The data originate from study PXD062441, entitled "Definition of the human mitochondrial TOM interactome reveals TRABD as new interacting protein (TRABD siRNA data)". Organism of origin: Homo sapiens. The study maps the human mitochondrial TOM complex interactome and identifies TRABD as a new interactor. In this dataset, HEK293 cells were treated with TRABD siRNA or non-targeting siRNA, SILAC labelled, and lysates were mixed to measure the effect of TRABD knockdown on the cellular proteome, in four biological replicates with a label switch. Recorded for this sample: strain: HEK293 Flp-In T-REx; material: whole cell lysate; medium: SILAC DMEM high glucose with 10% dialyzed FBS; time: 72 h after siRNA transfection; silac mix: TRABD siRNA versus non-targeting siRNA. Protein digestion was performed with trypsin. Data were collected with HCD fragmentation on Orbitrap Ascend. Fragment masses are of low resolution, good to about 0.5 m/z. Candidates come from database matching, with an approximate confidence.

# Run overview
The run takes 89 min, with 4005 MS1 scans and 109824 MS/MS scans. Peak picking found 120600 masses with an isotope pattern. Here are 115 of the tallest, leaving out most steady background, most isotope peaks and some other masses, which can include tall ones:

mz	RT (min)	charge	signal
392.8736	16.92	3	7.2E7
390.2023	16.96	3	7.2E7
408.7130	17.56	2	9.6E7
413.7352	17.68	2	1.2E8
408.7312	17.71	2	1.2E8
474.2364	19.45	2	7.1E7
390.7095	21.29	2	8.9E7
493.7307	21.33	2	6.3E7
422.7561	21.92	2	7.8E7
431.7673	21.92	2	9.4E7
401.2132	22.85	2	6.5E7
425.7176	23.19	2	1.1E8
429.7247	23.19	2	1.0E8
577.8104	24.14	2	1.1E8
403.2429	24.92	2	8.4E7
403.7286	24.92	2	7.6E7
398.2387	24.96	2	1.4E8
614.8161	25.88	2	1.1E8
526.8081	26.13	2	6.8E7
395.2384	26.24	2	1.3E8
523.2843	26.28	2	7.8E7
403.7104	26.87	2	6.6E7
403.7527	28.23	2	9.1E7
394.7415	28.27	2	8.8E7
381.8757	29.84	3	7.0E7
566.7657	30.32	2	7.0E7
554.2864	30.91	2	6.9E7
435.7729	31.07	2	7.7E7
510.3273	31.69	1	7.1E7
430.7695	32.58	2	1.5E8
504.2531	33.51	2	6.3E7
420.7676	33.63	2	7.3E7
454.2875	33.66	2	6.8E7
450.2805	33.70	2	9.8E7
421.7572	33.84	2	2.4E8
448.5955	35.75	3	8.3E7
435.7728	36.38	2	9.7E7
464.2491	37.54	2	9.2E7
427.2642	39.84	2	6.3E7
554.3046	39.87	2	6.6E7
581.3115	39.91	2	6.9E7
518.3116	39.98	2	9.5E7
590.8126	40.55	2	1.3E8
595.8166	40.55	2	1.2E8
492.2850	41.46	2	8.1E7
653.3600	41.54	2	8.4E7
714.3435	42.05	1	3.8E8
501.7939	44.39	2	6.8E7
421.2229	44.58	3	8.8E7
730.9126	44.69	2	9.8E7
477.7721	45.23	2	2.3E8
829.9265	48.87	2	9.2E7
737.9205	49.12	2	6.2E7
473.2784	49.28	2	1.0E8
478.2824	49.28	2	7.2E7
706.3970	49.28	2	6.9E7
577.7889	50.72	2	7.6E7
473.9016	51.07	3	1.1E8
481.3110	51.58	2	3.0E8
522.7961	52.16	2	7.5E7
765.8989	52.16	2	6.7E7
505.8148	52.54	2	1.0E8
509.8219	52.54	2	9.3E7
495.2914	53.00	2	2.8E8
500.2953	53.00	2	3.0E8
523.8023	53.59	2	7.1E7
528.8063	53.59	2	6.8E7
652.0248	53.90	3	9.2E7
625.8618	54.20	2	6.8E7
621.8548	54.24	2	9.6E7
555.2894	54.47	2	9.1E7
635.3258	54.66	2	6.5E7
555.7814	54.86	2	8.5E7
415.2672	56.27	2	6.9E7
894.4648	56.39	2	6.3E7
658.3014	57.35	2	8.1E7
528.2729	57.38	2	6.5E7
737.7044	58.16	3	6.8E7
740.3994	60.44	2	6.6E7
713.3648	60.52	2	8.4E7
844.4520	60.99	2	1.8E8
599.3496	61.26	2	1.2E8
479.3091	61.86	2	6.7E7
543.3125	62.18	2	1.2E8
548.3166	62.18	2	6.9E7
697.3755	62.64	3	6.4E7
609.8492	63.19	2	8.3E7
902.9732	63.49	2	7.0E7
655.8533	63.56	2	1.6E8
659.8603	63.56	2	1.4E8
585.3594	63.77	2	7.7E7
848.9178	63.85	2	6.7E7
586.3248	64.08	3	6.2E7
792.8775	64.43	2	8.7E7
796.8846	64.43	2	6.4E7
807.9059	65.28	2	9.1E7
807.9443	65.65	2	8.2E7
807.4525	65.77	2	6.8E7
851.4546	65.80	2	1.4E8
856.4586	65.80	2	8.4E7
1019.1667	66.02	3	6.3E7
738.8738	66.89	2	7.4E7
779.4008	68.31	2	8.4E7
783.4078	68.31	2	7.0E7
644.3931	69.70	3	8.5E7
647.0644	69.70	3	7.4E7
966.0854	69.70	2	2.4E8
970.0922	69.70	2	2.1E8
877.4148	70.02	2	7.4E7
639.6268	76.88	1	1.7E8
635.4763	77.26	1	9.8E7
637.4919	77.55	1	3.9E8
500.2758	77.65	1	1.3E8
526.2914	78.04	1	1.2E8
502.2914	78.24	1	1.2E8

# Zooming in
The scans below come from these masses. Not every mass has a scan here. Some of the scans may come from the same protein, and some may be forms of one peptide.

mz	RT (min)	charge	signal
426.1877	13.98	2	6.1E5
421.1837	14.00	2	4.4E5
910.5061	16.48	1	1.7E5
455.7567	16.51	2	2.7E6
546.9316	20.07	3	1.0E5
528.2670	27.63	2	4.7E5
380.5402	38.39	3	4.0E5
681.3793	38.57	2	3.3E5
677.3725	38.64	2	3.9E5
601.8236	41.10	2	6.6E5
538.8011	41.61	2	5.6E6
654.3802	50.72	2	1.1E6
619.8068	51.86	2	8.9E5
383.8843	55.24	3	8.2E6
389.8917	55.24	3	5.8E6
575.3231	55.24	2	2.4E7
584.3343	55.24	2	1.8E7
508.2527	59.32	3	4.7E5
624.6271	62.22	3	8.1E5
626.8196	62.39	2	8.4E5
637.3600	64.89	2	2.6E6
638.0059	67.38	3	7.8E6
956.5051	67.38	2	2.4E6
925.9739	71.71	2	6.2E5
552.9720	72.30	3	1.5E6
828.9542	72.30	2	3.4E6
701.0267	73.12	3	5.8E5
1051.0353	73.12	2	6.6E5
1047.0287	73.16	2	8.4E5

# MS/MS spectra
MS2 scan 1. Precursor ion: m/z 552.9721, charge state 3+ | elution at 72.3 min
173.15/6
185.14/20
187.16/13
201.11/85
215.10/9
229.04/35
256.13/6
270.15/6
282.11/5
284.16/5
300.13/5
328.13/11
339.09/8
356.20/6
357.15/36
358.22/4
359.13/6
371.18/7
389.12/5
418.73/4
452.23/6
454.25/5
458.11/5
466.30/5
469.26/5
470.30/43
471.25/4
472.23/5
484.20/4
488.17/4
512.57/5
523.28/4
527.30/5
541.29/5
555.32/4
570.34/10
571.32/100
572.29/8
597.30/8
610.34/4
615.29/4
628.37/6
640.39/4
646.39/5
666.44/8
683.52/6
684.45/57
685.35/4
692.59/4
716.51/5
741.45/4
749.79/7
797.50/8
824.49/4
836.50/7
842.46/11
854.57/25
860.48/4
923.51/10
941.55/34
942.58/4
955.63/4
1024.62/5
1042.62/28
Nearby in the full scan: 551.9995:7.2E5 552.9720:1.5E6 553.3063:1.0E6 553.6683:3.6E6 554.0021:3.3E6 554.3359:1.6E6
Sequence: DLVSSLTSGLLTIGDR[Label:13C(6)15N(4)] (confidence 99%)
Assigned peaks:
- 571.32: y5+
- 201.11: a2+
- 684.45: y6+
- 470.30: y4+
- 357.15: y3+
- 229.04: b2+
- 941.55: y9+
- 1042.62: y10+
- 854.57: y8+
- 185.14: y1+
- 328.13: b3+
- 842.46: b9-H2O+
- 923.51: y9-H2O+
- 339.09: y3-H2O+
- 572.29: y5+ 13C
- 597.30: b6-H2O+
- 666.44: y6-H2O+
- 797.50: y7+
- 836.50: y8-H2O+
- 452.23: y4-H2O+
- 716.51: b7+
- 300.13: y2+
- 1024.62: y10-H2O+
- 685.35: y6+ 13C
- 615.29: b6+
- 358.22: y3+ 13C
- 860.48: b9+
- 942.58: y9+ 13C

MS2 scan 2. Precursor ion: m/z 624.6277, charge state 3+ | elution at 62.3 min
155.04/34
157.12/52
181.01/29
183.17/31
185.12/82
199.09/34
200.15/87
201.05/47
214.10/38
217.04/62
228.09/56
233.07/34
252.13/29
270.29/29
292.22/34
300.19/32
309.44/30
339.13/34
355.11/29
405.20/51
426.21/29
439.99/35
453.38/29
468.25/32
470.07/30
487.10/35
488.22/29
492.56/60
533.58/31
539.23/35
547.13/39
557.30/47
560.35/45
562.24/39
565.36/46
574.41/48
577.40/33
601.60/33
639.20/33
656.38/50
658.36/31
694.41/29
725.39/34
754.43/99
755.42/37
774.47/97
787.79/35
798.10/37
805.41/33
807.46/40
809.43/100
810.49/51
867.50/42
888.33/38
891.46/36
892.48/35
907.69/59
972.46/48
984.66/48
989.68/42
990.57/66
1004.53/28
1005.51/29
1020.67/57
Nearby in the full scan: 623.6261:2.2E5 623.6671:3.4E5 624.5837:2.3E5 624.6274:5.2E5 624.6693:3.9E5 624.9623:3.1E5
Sequence: DEPSVAAMVYPFTGDHK[Label:13C(6)15N(2)] (confidence 80%) or another sequence or form (confidence 20%)
Assigned peaks:
- 809.43: y7+
- 217.04: a2+
- 810.49: y7+ 13C
- 972.46: y8+
- 565.36: y5+
- 487.10: y8++
- 292.22: y2+
- 155.04: y1+
- 694.41: y6-H2O+

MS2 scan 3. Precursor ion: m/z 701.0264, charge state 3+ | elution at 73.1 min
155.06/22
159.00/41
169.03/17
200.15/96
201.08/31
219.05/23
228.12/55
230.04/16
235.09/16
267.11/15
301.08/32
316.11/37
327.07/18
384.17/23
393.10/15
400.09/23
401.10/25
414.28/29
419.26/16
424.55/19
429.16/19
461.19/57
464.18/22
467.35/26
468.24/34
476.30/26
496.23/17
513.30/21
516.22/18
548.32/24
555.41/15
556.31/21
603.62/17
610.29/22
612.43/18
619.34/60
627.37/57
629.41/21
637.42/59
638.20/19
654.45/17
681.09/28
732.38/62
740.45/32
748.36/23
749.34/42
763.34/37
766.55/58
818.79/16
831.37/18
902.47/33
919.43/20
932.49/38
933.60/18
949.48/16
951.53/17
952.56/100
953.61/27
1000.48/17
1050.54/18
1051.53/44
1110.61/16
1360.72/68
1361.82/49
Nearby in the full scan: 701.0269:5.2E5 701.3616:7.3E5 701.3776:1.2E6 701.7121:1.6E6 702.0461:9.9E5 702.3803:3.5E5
Sequence: YMNSGPVVAMVWEGLNVVK[Label:13C(6)15N(2)] (confidence 99%)
Assigned peaks:
- 952.56: y8+
- 619.34: y6-H2O+
- 637.42: y6+
- 766.55: y7+
- 627.37: y11++
- 1051.53: y9+
- 749.34: b7+
- 159.00: W immonium
- 468.24: a4+
- 953.61: y8+ 13C
- 467.35: y4+
- 748.36: y7-H2O+
- 155.06: y1+
- 919.43: b9+
- 1050.54: b10+
- 831.37: b8-NH3+
- 496.23: b4+
- 267.11: a2+

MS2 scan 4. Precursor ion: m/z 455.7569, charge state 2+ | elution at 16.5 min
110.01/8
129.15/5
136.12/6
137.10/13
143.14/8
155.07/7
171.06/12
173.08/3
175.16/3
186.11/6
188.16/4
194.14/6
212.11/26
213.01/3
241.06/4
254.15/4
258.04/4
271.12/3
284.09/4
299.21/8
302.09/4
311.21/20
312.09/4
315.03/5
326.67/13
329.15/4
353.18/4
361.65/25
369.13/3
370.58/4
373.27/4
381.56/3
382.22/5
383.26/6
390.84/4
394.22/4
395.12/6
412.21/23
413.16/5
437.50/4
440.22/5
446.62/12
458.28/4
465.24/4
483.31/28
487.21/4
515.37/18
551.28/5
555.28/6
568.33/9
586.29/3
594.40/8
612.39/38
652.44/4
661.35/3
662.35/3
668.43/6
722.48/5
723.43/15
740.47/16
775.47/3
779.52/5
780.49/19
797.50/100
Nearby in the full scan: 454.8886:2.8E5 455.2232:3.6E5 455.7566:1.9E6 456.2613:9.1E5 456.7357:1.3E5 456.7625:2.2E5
Sequence: LGQEATVGK[Label:13C(6)15N(2)] (confidence 99%)
Assigned peaks:
- 797.50: y8+
- 612.39: y6+
- 483.31: y5+
- 212.11: y2+
- 361.65: y7-H2O++
- 412.21: y4+
- 311.21: y3+
- 780.49: y8-NH3+
- 740.47: y7+
- 723.43: y7-NH3+
- 137.10: y1-H2O+
- 446.62: precursor-H2O++
- 171.06: b2+
- 594.40: y6-H2O+
- 143.14: a2+
- 299.21: b3+
- 155.07: y1+
- 194.14: y2-H2O+
- 722.48: y7-H2O+
- 413.16: y4+ 13C
- 394.22: y4-H2O+
- 465.24: y5-H2O+
- 271.12: a3+

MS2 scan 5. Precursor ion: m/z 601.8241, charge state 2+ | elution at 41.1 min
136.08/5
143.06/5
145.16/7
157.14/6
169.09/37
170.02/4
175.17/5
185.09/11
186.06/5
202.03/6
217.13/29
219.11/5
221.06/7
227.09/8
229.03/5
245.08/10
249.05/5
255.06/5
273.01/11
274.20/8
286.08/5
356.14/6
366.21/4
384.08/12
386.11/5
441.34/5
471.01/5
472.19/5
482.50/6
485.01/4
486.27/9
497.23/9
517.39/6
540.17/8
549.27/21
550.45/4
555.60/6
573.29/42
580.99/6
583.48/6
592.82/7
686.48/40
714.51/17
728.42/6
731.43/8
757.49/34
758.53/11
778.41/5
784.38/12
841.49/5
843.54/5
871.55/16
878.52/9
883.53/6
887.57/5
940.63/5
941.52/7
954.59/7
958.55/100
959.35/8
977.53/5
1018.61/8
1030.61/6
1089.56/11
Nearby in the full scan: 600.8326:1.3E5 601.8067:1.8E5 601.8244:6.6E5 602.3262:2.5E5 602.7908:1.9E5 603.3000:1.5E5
Sequence: LMSNALSTVTR[Label:13C(6)15N(4)] (confidence 99%)
Assigned peaks:
- 958.55: y9+
- 573.29: y5+
- 686.48: y6+
- 757.49: y7+
- 217.13: a2+
- 871.55: y8+
- 1089.56: y10+
- 185.09: y1+
- 758.53: y7+ 13C
- 245.08: b2+
- 486.27: y4+
- 959.35: y9+ 13C
- 227.09: b2-H2O+
- 1018.61: b10+
- 592.82: precursor-H2O++
- 941.52: y9-NH3+
- 517.39: b5+
- 286.08: y2+

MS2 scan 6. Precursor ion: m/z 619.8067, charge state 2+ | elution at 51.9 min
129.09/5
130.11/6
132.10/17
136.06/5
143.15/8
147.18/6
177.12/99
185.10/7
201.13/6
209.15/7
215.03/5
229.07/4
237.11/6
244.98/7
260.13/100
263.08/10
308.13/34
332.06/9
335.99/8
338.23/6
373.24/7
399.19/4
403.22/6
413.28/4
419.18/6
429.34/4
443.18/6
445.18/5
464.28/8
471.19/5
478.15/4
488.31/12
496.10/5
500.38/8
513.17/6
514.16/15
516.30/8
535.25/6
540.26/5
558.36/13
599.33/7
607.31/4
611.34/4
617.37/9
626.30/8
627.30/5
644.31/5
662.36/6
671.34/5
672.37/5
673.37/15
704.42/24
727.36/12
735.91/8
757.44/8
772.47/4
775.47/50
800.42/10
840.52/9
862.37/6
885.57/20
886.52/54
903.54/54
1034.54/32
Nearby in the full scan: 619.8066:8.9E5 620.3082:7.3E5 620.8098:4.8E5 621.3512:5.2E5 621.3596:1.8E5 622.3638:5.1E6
Sequence: [Carbamidomethyl]-FMQASEDLLK (confidence 85%) or another sequence or form (confidence 15%)
Assigned peaks:
- 260.13: y2+
- 177.12: a1+
- 903.54: y8+
- 775.47: y7+
- 308.13: a2+
- 1034.54: y9+
- 704.42: y6+
- 885.57: y8-H2O+
- 488.31: y4+
- 617.37: y5+
- 757.44: y7-H2O+
- 335.99: b2+
- 464.28: b3+
- 373.24: y3+
- 599.33: y5-H2O+
- 535.25: b4+
- 147.18: y1+
- 130.11: y1-NH3+
- 129.09: y1-H2O+

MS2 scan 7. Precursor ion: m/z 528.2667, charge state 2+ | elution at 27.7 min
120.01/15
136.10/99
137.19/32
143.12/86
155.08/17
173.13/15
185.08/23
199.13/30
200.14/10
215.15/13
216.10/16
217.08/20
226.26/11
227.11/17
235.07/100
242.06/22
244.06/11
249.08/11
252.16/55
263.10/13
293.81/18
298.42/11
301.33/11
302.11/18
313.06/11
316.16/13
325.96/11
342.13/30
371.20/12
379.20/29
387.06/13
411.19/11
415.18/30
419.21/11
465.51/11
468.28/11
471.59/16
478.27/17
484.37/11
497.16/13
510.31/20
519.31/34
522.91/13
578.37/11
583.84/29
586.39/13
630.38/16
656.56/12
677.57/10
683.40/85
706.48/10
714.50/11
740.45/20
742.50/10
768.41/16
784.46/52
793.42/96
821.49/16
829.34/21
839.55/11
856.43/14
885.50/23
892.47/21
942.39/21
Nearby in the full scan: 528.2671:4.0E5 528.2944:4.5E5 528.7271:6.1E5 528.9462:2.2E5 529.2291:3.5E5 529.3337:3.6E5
Sequence: YVSQYYPK[Label:13C(6)15N(2)] (confidence 99%)
Assigned peaks:
- 235.07: a2+
- 793.42: y6+
- 252.16: y2+
- 519.31: precursor-H2O++
- 415.18: y3+
- 892.47: y7+
- 155.08: y1+
- 478.27: b4+
- 263.10: b2+
- 578.37: y4+
- 706.48: y5+

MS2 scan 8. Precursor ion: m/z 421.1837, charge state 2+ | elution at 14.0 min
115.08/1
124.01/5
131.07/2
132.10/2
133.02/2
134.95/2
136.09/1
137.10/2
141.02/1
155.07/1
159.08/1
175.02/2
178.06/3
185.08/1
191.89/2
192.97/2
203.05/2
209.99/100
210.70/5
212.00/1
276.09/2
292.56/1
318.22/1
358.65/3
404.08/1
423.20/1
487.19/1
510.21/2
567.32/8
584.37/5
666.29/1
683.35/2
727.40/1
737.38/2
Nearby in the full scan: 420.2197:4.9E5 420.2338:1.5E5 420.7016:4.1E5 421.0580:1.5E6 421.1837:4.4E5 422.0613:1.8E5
Sequence: NC[Carbamidomethyl]GSFTR (confidence 90%)
Assigned peaks:
- 567.32: y5+
- 276.09: y2+
- 510.21: y4+

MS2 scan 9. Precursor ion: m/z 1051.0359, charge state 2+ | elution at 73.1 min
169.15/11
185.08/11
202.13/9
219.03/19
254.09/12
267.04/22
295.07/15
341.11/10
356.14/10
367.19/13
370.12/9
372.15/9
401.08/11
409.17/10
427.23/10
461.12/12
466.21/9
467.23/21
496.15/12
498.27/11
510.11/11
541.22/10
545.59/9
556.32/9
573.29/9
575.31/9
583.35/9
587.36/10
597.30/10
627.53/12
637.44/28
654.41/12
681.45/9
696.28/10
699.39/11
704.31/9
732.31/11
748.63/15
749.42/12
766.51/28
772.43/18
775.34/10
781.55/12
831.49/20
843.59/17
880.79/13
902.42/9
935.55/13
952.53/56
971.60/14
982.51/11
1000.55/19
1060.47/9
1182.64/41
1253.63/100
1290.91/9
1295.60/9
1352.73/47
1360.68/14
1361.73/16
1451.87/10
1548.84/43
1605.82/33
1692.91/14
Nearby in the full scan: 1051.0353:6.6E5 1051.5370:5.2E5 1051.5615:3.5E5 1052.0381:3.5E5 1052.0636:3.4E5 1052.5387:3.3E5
Same neutral mass as scan 3, at another charge and at about the same time. The peaks in common include that scan's b4+, y4+, y6+, y7+, y8+ and y11++.
Sequence: YMNSGPVVAMVWEGLNVVK[Label:13C(6)15N(2)] (confidence 99%)
Assigned peaks:
- 1253.63: y11+
- 952.53: y8+
- 1352.73: y12+
- 1548.84: y14+
- 1182.64: y10+
- 1605.82: y15+
- 766.51: y7+
- 637.44: y6+
- 267.04: a2+
- 467.23: y4+
- 831.49: b8-NH3+
- 295.07: b2+
- 1692.91: y16+
- 935.55: y8-NH3+
- 254.09: y2+
- 627.53: y11++
- 496.15: b4+
- 732.31: b7-NH3+
- 409.17: b3+
- 1451.87: y13+
- 902.42: b9-NH3+

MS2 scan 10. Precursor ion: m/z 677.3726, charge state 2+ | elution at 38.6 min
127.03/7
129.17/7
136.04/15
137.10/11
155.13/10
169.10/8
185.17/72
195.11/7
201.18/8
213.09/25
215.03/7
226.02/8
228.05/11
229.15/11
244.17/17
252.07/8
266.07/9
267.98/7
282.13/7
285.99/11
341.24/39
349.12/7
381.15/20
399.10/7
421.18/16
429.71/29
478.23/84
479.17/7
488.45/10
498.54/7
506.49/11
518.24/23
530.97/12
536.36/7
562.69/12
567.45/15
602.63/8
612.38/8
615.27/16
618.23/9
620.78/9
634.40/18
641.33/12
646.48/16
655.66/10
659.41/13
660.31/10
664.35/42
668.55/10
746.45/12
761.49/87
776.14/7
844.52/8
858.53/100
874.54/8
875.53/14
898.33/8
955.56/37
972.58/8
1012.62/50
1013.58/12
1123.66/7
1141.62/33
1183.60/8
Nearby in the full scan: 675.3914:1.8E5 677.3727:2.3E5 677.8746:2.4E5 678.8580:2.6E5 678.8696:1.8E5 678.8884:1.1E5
Sequence: LVEGPPPPPEPPK (confidence 99%)
Assigned peaks:
- 858.53: y8+
- 761.49: y7+
- 478.23: y9++ or b5-H2O+
- 185.17: a2+
- 1012.62: y10+
- 664.35: y6+
- 341.24: y3+
- 955.56: y9+
- 1141.62: y11+
- 429.71: y8++
- 213.09: b2+
- 381.15: b4-H2O+ or y7++
- 244.17: y2+
- 646.48: y6-H2O+
- 567.45: y5+
- 1013.58: b10+
- 668.55: precursor-H2O++
- 620.78: y12++
- 129.17: y1-H2O+
- 1123.66: y11-H2O+
- 195.11: b2-H2O+

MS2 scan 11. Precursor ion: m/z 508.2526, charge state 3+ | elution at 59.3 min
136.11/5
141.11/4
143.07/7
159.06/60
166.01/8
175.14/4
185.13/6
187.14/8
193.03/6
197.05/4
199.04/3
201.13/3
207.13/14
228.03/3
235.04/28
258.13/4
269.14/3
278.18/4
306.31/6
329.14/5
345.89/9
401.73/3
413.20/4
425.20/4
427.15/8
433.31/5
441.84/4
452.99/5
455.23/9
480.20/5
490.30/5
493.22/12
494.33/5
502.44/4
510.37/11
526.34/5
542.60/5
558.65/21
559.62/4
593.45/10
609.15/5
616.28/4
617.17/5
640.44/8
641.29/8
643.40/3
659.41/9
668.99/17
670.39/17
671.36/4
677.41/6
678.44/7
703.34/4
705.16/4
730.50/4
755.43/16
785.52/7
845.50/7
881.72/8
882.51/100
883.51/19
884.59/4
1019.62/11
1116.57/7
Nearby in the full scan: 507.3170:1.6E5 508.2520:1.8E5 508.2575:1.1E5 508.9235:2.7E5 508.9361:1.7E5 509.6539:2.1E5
Sequence: SVGYPHPDWIWR[Label:13C(6)15N(4)] (confidence 99%)
Assigned peaks:
- 882.51: y6+
- 159.06: W immonium
- 558.65: y8++
- 883.51: y6+ 13C
- 670.39: y4+
- 668.99: y10++
- 1019.62: y7+
- 510.37: y7++
- 640.44: y9++
- 427.15: b8++
- 187.14: b2+
- 785.52: y5+
- 1116.57: y8+
- 185.13: y1+
- 136.11: Y immonium
- 441.84: y6++
- 671.36: y4+ 13C

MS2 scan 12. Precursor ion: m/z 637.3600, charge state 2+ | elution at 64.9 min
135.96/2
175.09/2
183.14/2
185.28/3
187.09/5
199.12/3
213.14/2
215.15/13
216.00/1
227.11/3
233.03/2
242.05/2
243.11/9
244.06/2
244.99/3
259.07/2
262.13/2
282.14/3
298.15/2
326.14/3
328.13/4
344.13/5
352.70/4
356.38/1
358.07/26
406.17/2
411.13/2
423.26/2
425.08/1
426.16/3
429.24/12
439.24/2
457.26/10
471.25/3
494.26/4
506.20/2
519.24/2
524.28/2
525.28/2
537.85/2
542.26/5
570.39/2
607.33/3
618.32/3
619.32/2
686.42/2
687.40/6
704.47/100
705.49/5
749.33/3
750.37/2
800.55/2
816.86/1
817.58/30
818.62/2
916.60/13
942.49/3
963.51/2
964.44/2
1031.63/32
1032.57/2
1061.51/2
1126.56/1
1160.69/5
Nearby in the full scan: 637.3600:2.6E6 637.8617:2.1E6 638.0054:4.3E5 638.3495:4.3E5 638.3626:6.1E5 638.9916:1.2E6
Sequence: LEDVLPLAFTR (confidence 99%)
Assigned peaks:
- 704.47: y6+
- 1031.63: y9+
- 817.58: y7+
- 358.07: b3+
- 215.15: a2+
- 916.60: y8+
- 429.24: a4+
- 457.26: b4+
- 243.11: b2+
- 687.40: y6-NH3+
- 1160.69: y10+
- 705.49: y6+ 13C
- 542.26: a5+
- 494.26: y4+
- 352.70: y6++
- 607.33: y5+
- 175.09: y1+
- 570.39: b5+
- 818.62: y7+ 13C
- 1032.57: y9+ 13C
- 423.26: y3+

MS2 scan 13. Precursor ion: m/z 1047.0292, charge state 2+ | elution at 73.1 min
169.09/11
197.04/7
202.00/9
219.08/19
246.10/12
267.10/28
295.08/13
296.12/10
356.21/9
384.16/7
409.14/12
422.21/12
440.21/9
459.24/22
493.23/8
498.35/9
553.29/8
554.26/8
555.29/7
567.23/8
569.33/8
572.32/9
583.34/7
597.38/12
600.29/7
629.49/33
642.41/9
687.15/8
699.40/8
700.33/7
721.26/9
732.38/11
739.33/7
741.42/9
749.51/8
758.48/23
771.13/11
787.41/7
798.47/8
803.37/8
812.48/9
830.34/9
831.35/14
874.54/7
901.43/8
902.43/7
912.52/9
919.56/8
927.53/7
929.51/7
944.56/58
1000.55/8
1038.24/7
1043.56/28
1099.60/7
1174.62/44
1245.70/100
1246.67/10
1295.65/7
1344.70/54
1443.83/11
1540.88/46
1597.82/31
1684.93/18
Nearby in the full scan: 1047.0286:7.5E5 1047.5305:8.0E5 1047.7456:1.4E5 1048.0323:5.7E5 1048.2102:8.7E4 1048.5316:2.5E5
Against scan 9, this peptide measures about 8.01 Da lighter. Recurring here: that scan's b2+ and b3+. Moved by the same mass: scan 9's y2+ to 246.10, y4+ to 459.24, y6+ to 629.49, y7+ to 758.48, y8+ to 944.56.
Sequence: YMNSGPVVAMVWEGLNVVK (confidence 99%)
Assigned peaks:
- 1245.70: y11+
- 944.56: y8+
- 1344.70: y12+
- 1540.88: y14+
- 1174.62: y10+
- 629.49: y6+
- 1597.82: y15+
- 1043.56: y9+
- 267.10: a2+
- 758.48: y7+
- 459.24: y4+
- 1684.93: y16+
- 831.35: b8-NH3+
- 295.08: b2+
- 246.10: y2+
- 409.14: b3+
- 732.38: b7-NH3+
- 771.13: y14++
- 1443.83: y13+
- 1246.67: y11+ 13C
- 721.26: a7+
- 741.42: y7-NH3+
- 572.32: y5+
- 830.34: b8-H2O+
- 749.51: b7+
- 553.29: b5+
- 901.43: b9-H2O+
- 919.56: b9+
- 1038.24: precursor-H2O++
- 927.53: y8-NH3+

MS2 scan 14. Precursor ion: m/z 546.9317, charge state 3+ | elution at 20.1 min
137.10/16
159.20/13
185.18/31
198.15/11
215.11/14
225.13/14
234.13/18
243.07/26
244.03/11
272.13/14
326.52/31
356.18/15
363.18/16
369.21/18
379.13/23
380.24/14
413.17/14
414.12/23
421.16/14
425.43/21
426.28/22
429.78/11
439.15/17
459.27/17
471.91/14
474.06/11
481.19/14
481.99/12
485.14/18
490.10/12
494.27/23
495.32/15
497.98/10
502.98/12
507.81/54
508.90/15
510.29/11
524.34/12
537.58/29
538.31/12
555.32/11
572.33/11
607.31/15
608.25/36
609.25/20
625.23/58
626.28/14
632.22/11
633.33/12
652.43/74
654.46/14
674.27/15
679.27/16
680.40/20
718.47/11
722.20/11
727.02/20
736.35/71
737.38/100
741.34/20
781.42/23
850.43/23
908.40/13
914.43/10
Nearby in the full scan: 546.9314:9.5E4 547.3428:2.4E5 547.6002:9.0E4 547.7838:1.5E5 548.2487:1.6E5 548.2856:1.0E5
Sequence: GEEGHDPK[Label:13C(6)15N(2)]EPEQLR[Label:13C(6)15N(4)] (confidence 99%)
Assigned peaks:
- 652.43: y5+
- 625.23: b6+
- 507.81: y8++
- 185.18: y1+
- 781.42: y6+
- 494.27: b9++
- 426.28: y3+
- 727.02: y12++
- 459.27: y7++
- 607.31: b11++ or b6-H2O+
- 626.28: b6+ 13C
- 538.31: y4-NH3+
- 510.29: b5+
- 429.78: b8++
- 555.32: y4+
- 722.20: b7+

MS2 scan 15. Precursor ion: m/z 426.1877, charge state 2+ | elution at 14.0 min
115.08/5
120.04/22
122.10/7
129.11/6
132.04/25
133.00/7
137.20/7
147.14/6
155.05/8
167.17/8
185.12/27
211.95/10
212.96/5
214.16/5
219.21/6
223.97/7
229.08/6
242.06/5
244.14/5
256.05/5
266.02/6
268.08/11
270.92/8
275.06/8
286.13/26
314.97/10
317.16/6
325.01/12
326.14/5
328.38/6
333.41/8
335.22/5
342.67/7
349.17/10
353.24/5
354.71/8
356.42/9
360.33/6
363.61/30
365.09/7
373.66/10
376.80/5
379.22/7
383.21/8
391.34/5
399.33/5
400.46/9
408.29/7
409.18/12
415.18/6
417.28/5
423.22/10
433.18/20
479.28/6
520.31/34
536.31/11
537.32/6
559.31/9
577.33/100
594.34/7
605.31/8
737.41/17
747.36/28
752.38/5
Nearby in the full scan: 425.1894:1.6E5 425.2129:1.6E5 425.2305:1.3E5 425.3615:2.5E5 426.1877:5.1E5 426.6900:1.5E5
Relative to scan 8, this peptide measures about 10.01 Da heavier. Moved by the same mass: scan 8's y2+ to 286.13, y4+ to 520.31, y5+ to 577.33.
Sequence: NC[Carbamidomethyl]GSFTR[Label:13C(6)15N(4)] (confidence 99%)
Assigned peaks:
- 577.33: y5+
- 520.31: y4+
- 185.12: y1+
- 286.13: y2+
- 120.04: F immonium
- 433.18: y3+
- 737.41: y6+
- 314.97: b3-NH3+
- 559.31: y5-H2O+
- 275.06: b2+
- 167.17: y1-H2O+
- 415.18: y3-H2O+

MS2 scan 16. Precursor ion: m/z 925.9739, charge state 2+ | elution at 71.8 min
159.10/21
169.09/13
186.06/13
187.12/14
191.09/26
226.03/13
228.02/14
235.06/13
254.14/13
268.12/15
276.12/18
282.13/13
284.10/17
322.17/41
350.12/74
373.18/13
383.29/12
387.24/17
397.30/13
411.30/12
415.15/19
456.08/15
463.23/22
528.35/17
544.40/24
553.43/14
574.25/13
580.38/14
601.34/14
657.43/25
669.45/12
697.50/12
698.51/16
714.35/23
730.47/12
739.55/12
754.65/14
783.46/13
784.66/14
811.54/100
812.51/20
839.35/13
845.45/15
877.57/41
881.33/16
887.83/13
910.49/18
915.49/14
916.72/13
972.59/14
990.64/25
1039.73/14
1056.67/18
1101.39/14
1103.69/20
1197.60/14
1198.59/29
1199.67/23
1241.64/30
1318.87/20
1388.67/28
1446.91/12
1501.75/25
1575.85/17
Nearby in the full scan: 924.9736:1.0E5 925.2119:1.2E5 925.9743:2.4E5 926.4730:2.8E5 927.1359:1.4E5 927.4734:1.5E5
Sequence: YWLFSDEVPGLFIEK[Label:13C(6)15N(2)] (confidence 99%)
Assigned peaks:
- 811.54: y7+
- 350.12: b2+
- 322.17: a2+
- 1241.64: y11+
- 1388.67: y12+
- 1501.75: y13+
- 657.43: y5+
- 544.40: y4+
- 714.35: y6+
- 463.23: b3+
- 159.10: W immonium
- 812.51: y7+ 13C
- 910.49: y8+
- 284.10: y2+
- 397.30: y3+

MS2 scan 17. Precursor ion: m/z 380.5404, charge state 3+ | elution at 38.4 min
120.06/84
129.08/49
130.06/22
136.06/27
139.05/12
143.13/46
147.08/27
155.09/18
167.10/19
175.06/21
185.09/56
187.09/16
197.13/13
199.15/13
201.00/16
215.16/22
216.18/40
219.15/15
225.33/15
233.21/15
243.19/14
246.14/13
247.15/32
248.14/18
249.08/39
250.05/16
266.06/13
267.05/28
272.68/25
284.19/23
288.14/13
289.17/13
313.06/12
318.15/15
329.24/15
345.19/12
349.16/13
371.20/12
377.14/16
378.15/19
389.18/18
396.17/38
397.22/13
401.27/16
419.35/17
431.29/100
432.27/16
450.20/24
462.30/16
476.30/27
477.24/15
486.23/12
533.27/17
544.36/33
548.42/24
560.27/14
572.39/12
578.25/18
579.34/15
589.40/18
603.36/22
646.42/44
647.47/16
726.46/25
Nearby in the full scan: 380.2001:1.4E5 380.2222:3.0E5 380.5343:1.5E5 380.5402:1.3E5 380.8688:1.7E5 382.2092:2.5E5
Sequence: EHEVTIFVR[Label:13C(6)15N(4)] (confidence 99%)
Assigned peaks:
- 431.29: y3+
- 120.06: F immonium
- 185.09: y1+
- 216.18: y3++
- 249.08: b2-H2O+
- 396.17: b3+
- 544.36: y4+
- 267.05: b2+
- 272.68: y4++
- 284.19: y2+
- 378.15: b3-H2O+
- 167.10: y1-H2O+
- 578.25: b5-H2O+
- 432.27: y3+ 13C
- 397.22: b3+ 13C

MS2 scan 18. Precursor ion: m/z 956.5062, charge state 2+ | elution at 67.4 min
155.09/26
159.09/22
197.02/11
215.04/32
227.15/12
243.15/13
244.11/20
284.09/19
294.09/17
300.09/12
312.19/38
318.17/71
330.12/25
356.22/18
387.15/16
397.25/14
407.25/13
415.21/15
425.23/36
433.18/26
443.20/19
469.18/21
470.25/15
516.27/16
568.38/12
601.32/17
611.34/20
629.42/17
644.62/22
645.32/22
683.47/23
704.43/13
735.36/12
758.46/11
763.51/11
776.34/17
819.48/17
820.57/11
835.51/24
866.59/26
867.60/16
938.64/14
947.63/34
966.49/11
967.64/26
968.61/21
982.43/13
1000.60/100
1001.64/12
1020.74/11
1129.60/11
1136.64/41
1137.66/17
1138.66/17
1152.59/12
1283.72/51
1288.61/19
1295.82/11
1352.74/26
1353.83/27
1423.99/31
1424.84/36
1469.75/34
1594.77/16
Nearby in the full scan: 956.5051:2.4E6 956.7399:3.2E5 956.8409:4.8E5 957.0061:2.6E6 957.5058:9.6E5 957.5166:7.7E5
Sequence: EISLWFK[Label:13C(6)15N(2)]PEELVDYK[Label:13C(6)15N(2)] (confidence 99%)
Assigned peaks:
- 1000.60: y8+
- 318.17: y2+
- 1283.72: y10+
- 1136.64: y9+
- 312.19: b3-H2O+
- 425.23: b4-H2O+
- 1469.75: y11+
- 947.63: precursor-H2O++
- 215.04: a2+
- 433.18: y3+
- 155.09: y1+
- 1352.74: a11+
- 330.12: b3+
- 835.51: y13++
- 159.09: W immonium
- 645.32: y5+
- 611.34: b5-H2O+
- 443.20: b4+
- 1137.66: y9+ 13C
- 601.32: a5+
- 629.42: b5+
- 776.34: b6+
- 1594.77: b13+
- 415.21: a4+ or y3-H2O+
- 243.15: b2+
- 982.43: y8-H2O+
- 300.09: y2-H2O+
- 1001.64: y8+ 13C
- 735.36: y11++
- 758.46: b6-H2O+

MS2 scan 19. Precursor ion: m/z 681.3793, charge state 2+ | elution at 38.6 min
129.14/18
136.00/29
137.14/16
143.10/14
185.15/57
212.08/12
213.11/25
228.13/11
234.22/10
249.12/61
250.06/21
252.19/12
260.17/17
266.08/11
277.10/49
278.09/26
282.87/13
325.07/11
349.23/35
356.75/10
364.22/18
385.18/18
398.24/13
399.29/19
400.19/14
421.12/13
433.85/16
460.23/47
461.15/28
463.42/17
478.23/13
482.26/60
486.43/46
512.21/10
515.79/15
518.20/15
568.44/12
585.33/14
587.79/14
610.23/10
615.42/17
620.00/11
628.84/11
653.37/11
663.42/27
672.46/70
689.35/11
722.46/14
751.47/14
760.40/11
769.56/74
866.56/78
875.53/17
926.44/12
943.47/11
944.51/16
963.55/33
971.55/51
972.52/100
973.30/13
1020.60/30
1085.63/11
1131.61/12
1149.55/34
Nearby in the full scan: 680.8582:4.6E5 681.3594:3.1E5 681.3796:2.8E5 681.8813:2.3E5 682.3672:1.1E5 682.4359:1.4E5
Compared with scan 10, the neutral mass is about 8.01 Da heavier. The peaks in common include scan 10's b2+. Shifted by that mass, divided by the ion's charge: scan 10's y2+ to 252.19, y3+ to 349.23, y7+ to 769.56, y8+ to 866.56, y8++ to 433.85.
Sequence: LVEGPPPPPEPPK[Label:13C(6)15N(2)] (confidence 99%)
Assigned peaks:
- 866.56: y8+
- 769.56: y7+
- 482.26: y9++
- 185.15: a2+
- 349.23: y3+
- 1149.55: y11+
- 963.55: y9+
- 1020.60: y10+
- 213.11: b2+
- 399.29: b4+
- 433.85: y8++
- 751.47: y7-H2O+
- 478.23: y4+ or b5-H2O+
- 252.19: y2+
- 1131.61: y11-H2O+
- 234.22: y2-H2O+

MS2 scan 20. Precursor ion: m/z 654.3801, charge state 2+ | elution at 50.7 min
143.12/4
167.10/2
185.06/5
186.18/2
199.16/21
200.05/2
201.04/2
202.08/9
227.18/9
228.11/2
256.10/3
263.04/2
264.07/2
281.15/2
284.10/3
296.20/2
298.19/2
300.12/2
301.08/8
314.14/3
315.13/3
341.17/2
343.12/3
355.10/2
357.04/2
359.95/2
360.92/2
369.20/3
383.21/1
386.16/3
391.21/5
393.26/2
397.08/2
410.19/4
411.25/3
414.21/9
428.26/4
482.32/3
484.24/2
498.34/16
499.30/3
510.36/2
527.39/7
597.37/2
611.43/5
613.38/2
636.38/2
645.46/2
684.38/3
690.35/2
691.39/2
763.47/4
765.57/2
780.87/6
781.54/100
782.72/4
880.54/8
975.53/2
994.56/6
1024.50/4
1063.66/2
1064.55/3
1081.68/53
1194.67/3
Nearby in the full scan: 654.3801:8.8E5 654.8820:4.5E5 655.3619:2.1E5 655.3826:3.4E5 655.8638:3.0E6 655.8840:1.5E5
Sequence: IISNVPADSLIR[Label:13C(6)15N(4)] (confidence 99%)
Assigned peaks:
- 781.54: y7+
- 1081.68: y10+
- 199.16: a2+
- 498.34: y4+
- 227.18: b2+
- 880.54: y8+
- 527.39: b5+
- 994.56: y9+
- 185.06: y1+
- 391.21: y7++
- 428.26: b4+
- 763.47: y7-H2O+
- 410.19: b4-H2O+
- 782.72: y7+ 13C
- 684.38: y6+
- 314.14: b3+
- 1194.67: y11+
- 1064.55: y10-NH3+
- 613.38: y5+
- 510.36: b5-NH3+
- 1063.66: y10-H2O+
- 296.20: b3-H2O+
- 167.10: y1-H2O+
- 393.26: y3-H2O+
- 298.19: y2+

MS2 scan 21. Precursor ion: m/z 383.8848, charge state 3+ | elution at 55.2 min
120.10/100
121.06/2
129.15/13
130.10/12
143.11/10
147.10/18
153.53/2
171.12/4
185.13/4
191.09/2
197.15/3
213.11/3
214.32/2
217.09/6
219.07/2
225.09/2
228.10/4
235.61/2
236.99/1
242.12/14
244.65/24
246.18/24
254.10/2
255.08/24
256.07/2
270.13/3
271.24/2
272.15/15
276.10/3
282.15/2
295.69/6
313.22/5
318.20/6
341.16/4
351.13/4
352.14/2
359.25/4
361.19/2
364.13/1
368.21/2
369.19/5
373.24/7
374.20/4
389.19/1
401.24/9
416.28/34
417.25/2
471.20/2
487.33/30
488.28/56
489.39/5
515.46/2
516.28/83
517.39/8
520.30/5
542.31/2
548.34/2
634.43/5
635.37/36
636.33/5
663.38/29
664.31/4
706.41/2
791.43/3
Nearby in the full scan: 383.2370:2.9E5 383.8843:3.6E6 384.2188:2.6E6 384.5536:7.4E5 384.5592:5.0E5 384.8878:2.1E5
Sequence: DRPFFAGLVK (confidence 99%)
Assigned peaks:
- 120.10: F immonium
- 516.28: b4+
- 488.28: a4+
- 416.28: y4+
- 487.33: y5+
- 663.38: b5+
- 246.18: y2+
- 244.65: y5++
- 255.08: b2-NH3+
- 147.10: y1+
- 272.15: b2+
- 129.15: y1-H2O+
- 517.39: b4+ 13C
- 369.19: b3+
- 634.43: y6+
- 664.31: b5+ 13C
- 359.25: y3+
- 185.13: b3++
- 791.43: b7+
- 417.25: y4+ 13C

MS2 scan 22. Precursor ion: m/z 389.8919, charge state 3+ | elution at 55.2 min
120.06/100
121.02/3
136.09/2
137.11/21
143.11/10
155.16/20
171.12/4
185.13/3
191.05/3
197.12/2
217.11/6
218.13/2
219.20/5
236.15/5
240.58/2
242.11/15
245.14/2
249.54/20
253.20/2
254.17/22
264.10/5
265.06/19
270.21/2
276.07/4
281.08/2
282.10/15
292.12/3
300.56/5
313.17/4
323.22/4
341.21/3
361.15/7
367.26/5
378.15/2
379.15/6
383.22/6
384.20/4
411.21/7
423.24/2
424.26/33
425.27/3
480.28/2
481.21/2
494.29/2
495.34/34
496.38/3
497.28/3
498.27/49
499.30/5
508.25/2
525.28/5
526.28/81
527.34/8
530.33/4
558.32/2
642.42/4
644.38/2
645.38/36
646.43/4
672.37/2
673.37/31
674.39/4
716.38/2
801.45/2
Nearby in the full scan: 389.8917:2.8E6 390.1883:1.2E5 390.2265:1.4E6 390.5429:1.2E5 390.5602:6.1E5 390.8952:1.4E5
Sequence: DR[Label:13C(6)15N(4)]PFFAGLVK[Label:13C(6)15N(2)] (confidence 99%)
Assigned peaks:
- 120.06: F immonium
- 526.28: b4+
- 498.27: b9-H2O++ or a4+
- 495.34: y5+
- 424.26: y4+
- 673.37: b5+
- 254.17: y2+
- 137.11: y1-H2O+
- 155.16: y1+
- 265.06: b2-NH3+
- 282.10: b2+
- 527.34: b4+ 13C
- 361.15: b3-H2O+
- 379.15: b3+
- 367.26: y3+
- 236.15: y2-H2O+
- 642.42: y6+
- 674.39: b5+ 13C
- 496.38: y5+ 13C
- 425.27: y4+ 13C
- 508.25: b4-H2O+
- 801.45: b7+

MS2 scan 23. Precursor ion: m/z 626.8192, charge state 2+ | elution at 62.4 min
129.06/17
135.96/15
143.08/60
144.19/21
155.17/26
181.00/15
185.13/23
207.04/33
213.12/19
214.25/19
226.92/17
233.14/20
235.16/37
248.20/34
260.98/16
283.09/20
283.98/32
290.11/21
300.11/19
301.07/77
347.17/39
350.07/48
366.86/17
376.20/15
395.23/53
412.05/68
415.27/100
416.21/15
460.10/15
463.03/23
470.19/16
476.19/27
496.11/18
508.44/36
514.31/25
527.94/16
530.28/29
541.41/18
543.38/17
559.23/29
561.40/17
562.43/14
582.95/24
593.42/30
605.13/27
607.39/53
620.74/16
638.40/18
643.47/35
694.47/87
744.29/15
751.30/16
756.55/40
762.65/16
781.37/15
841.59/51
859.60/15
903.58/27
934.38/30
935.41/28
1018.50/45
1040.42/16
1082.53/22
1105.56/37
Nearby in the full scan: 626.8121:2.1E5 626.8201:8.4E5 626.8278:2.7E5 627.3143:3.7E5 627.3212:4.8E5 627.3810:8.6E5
Sequence: FSDFLLDPYK[Label:13C(6)15N(2)] (confidence 99%)
Assigned peaks:
- 415.27: y3+
- 350.07: b3+
- 1018.50: y8+
- 756.55: y6+
- 1105.56: y9+
- 235.16: b2+
- 643.47: y5+
- 207.04: a2+
- 530.28: y4+
- 903.58: y7+
- 155.17: y1+
- 300.11: y2-H2O+
- 135.96: Y immonium
- 416.21: y3+ 13C

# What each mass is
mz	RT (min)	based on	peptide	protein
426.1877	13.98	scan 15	NC[Carbamidomethyl]GSFTR[Label:13C(6)15N(4)]	ACLY
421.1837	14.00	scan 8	NC[Carbamidomethyl]GSFTR	ACLY
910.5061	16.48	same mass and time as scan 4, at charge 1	LGQEATVGK[Label:13C(6)15N(2)]	ACLY
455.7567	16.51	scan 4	LGQEATVGK[Label:13C(6)15N(2)]	ACLY
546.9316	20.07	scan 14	GEEGHDPK[Label:13C(6)15N(2)]EPEQLR[Label:13C(6)15N(4)]	HNRNPA3
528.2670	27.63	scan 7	YVSQYYPK[Label:13C(6)15N(2)]	HP1BP3
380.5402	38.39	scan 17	EHEVTIFVR[Label:13C(6)15N(4)]	ACLY
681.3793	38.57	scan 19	LVEGPPPPPEPPK[Label:13C(6)15N(2)]	MRPL22
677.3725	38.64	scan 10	LVEGPPPPPEPPK	MRPL22
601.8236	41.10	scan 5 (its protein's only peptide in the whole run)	LMSNALSTVTR[Label:13C(6)15N(4)]	MTCH1 (rests on one peptide)
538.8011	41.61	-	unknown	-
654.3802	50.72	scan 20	IISNVPADSLIR[Label:13C(6)15N(4)]	BAZ1B
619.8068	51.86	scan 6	[Carbamidomethyl]-FMQASEDLLK	NME2 (or a close relative)
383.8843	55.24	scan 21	DRPFFAGLVK	NME2 (or a close relative)
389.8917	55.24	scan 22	DR[Label:13C(6)15N(4)]PFFAGLVK[Label:13C(6)15N(2)]	NME2 (or a close relative)
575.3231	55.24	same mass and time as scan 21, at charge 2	DRPFFAGLVK	NME2 (or a close relative)
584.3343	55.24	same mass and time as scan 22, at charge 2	DR[Label:13C(6)15N(4)]PFFAGLVK[Label:13C(6)15N(2)]	NME2 (or a close relative)
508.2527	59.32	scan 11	SVGYPHPDWIWR[Label:13C(6)15N(4)]	NPTN
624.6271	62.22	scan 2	DEPSVAAMVYPFTGDHK[Label:13C(6)15N(2)] (uncertain)	ACLY, if the peptide is right
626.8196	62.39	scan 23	FSDFLLDPYK[Label:13C(6)15N(2)]	BAZ1B
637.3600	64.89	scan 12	LEDVLPLAFTR	HP1BP3
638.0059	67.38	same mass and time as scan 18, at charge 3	EISLWFK[Label:13C(6)15N(2)]PEELVDYK[Label:13C(6)15N(2)]	NME2 (or a close relative)
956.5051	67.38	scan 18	EISLWFK[Label:13C(6)15N(2)]PEELVDYK[Label:13C(6)15N(2)]	NME2 (or a close relative)
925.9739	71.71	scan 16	YWLFSDEVPGLFIEK[Label:13C(6)15N(2)]	BAZ1B
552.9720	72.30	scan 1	DLVSSLTSGLLTIGDR[Label:13C(6)15N(4)]	ACLY
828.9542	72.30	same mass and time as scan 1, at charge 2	DLVSSLTSGLLTIGDR[Label:13C(6)15N(4)]	ACLY
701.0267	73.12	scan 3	YMNSGPVVAMVWEGLNVVK[Label:13C(6)15N(2)]	NME2 (or a close relative)
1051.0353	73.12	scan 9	YMNSGPVVAMVWEGLNVVK[Label:13C(6)15N(2)]	NME2 (or a close relative)
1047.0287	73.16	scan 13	YMNSGPVVAMVWEGLNVVK	NME2 (or a close relative)

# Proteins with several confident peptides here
- Scans 1, 4, 8, 15 and 17: 4 peptides of ATP-citrate synthase (ACLY, P53396). These scans cover residues 89-97, 370-378, 919-934 and 1039-1045 of its 1101 residues. Scan 2 may belong here too.
- Scans 3, 6, 9, 13, 18, 21 and 22: 4 peptides of Isoform 3 of Nucleoside diphosphate kinase B (NME2, P22392-2). These scans cover residues 40-49, 57-66, 182-200 and 244-258 of its 267 residues. Each could also come from a close relative.
- Scans 7 and 12: 2 peptides of Heterochromatin protein 1-binding protein 3 (HP1BP3, Q5SSJ5). These scans cover residues 259-269 and 284-291 of its 553 residues.
- Scans 16, 20 and 23: 3 peptides of Tyrosine-protein kinase BAZ1B (BAZ1B, Q9UIG0). These scans cover residues 232-243, 288-297 and 912-926 of its 1483 residues.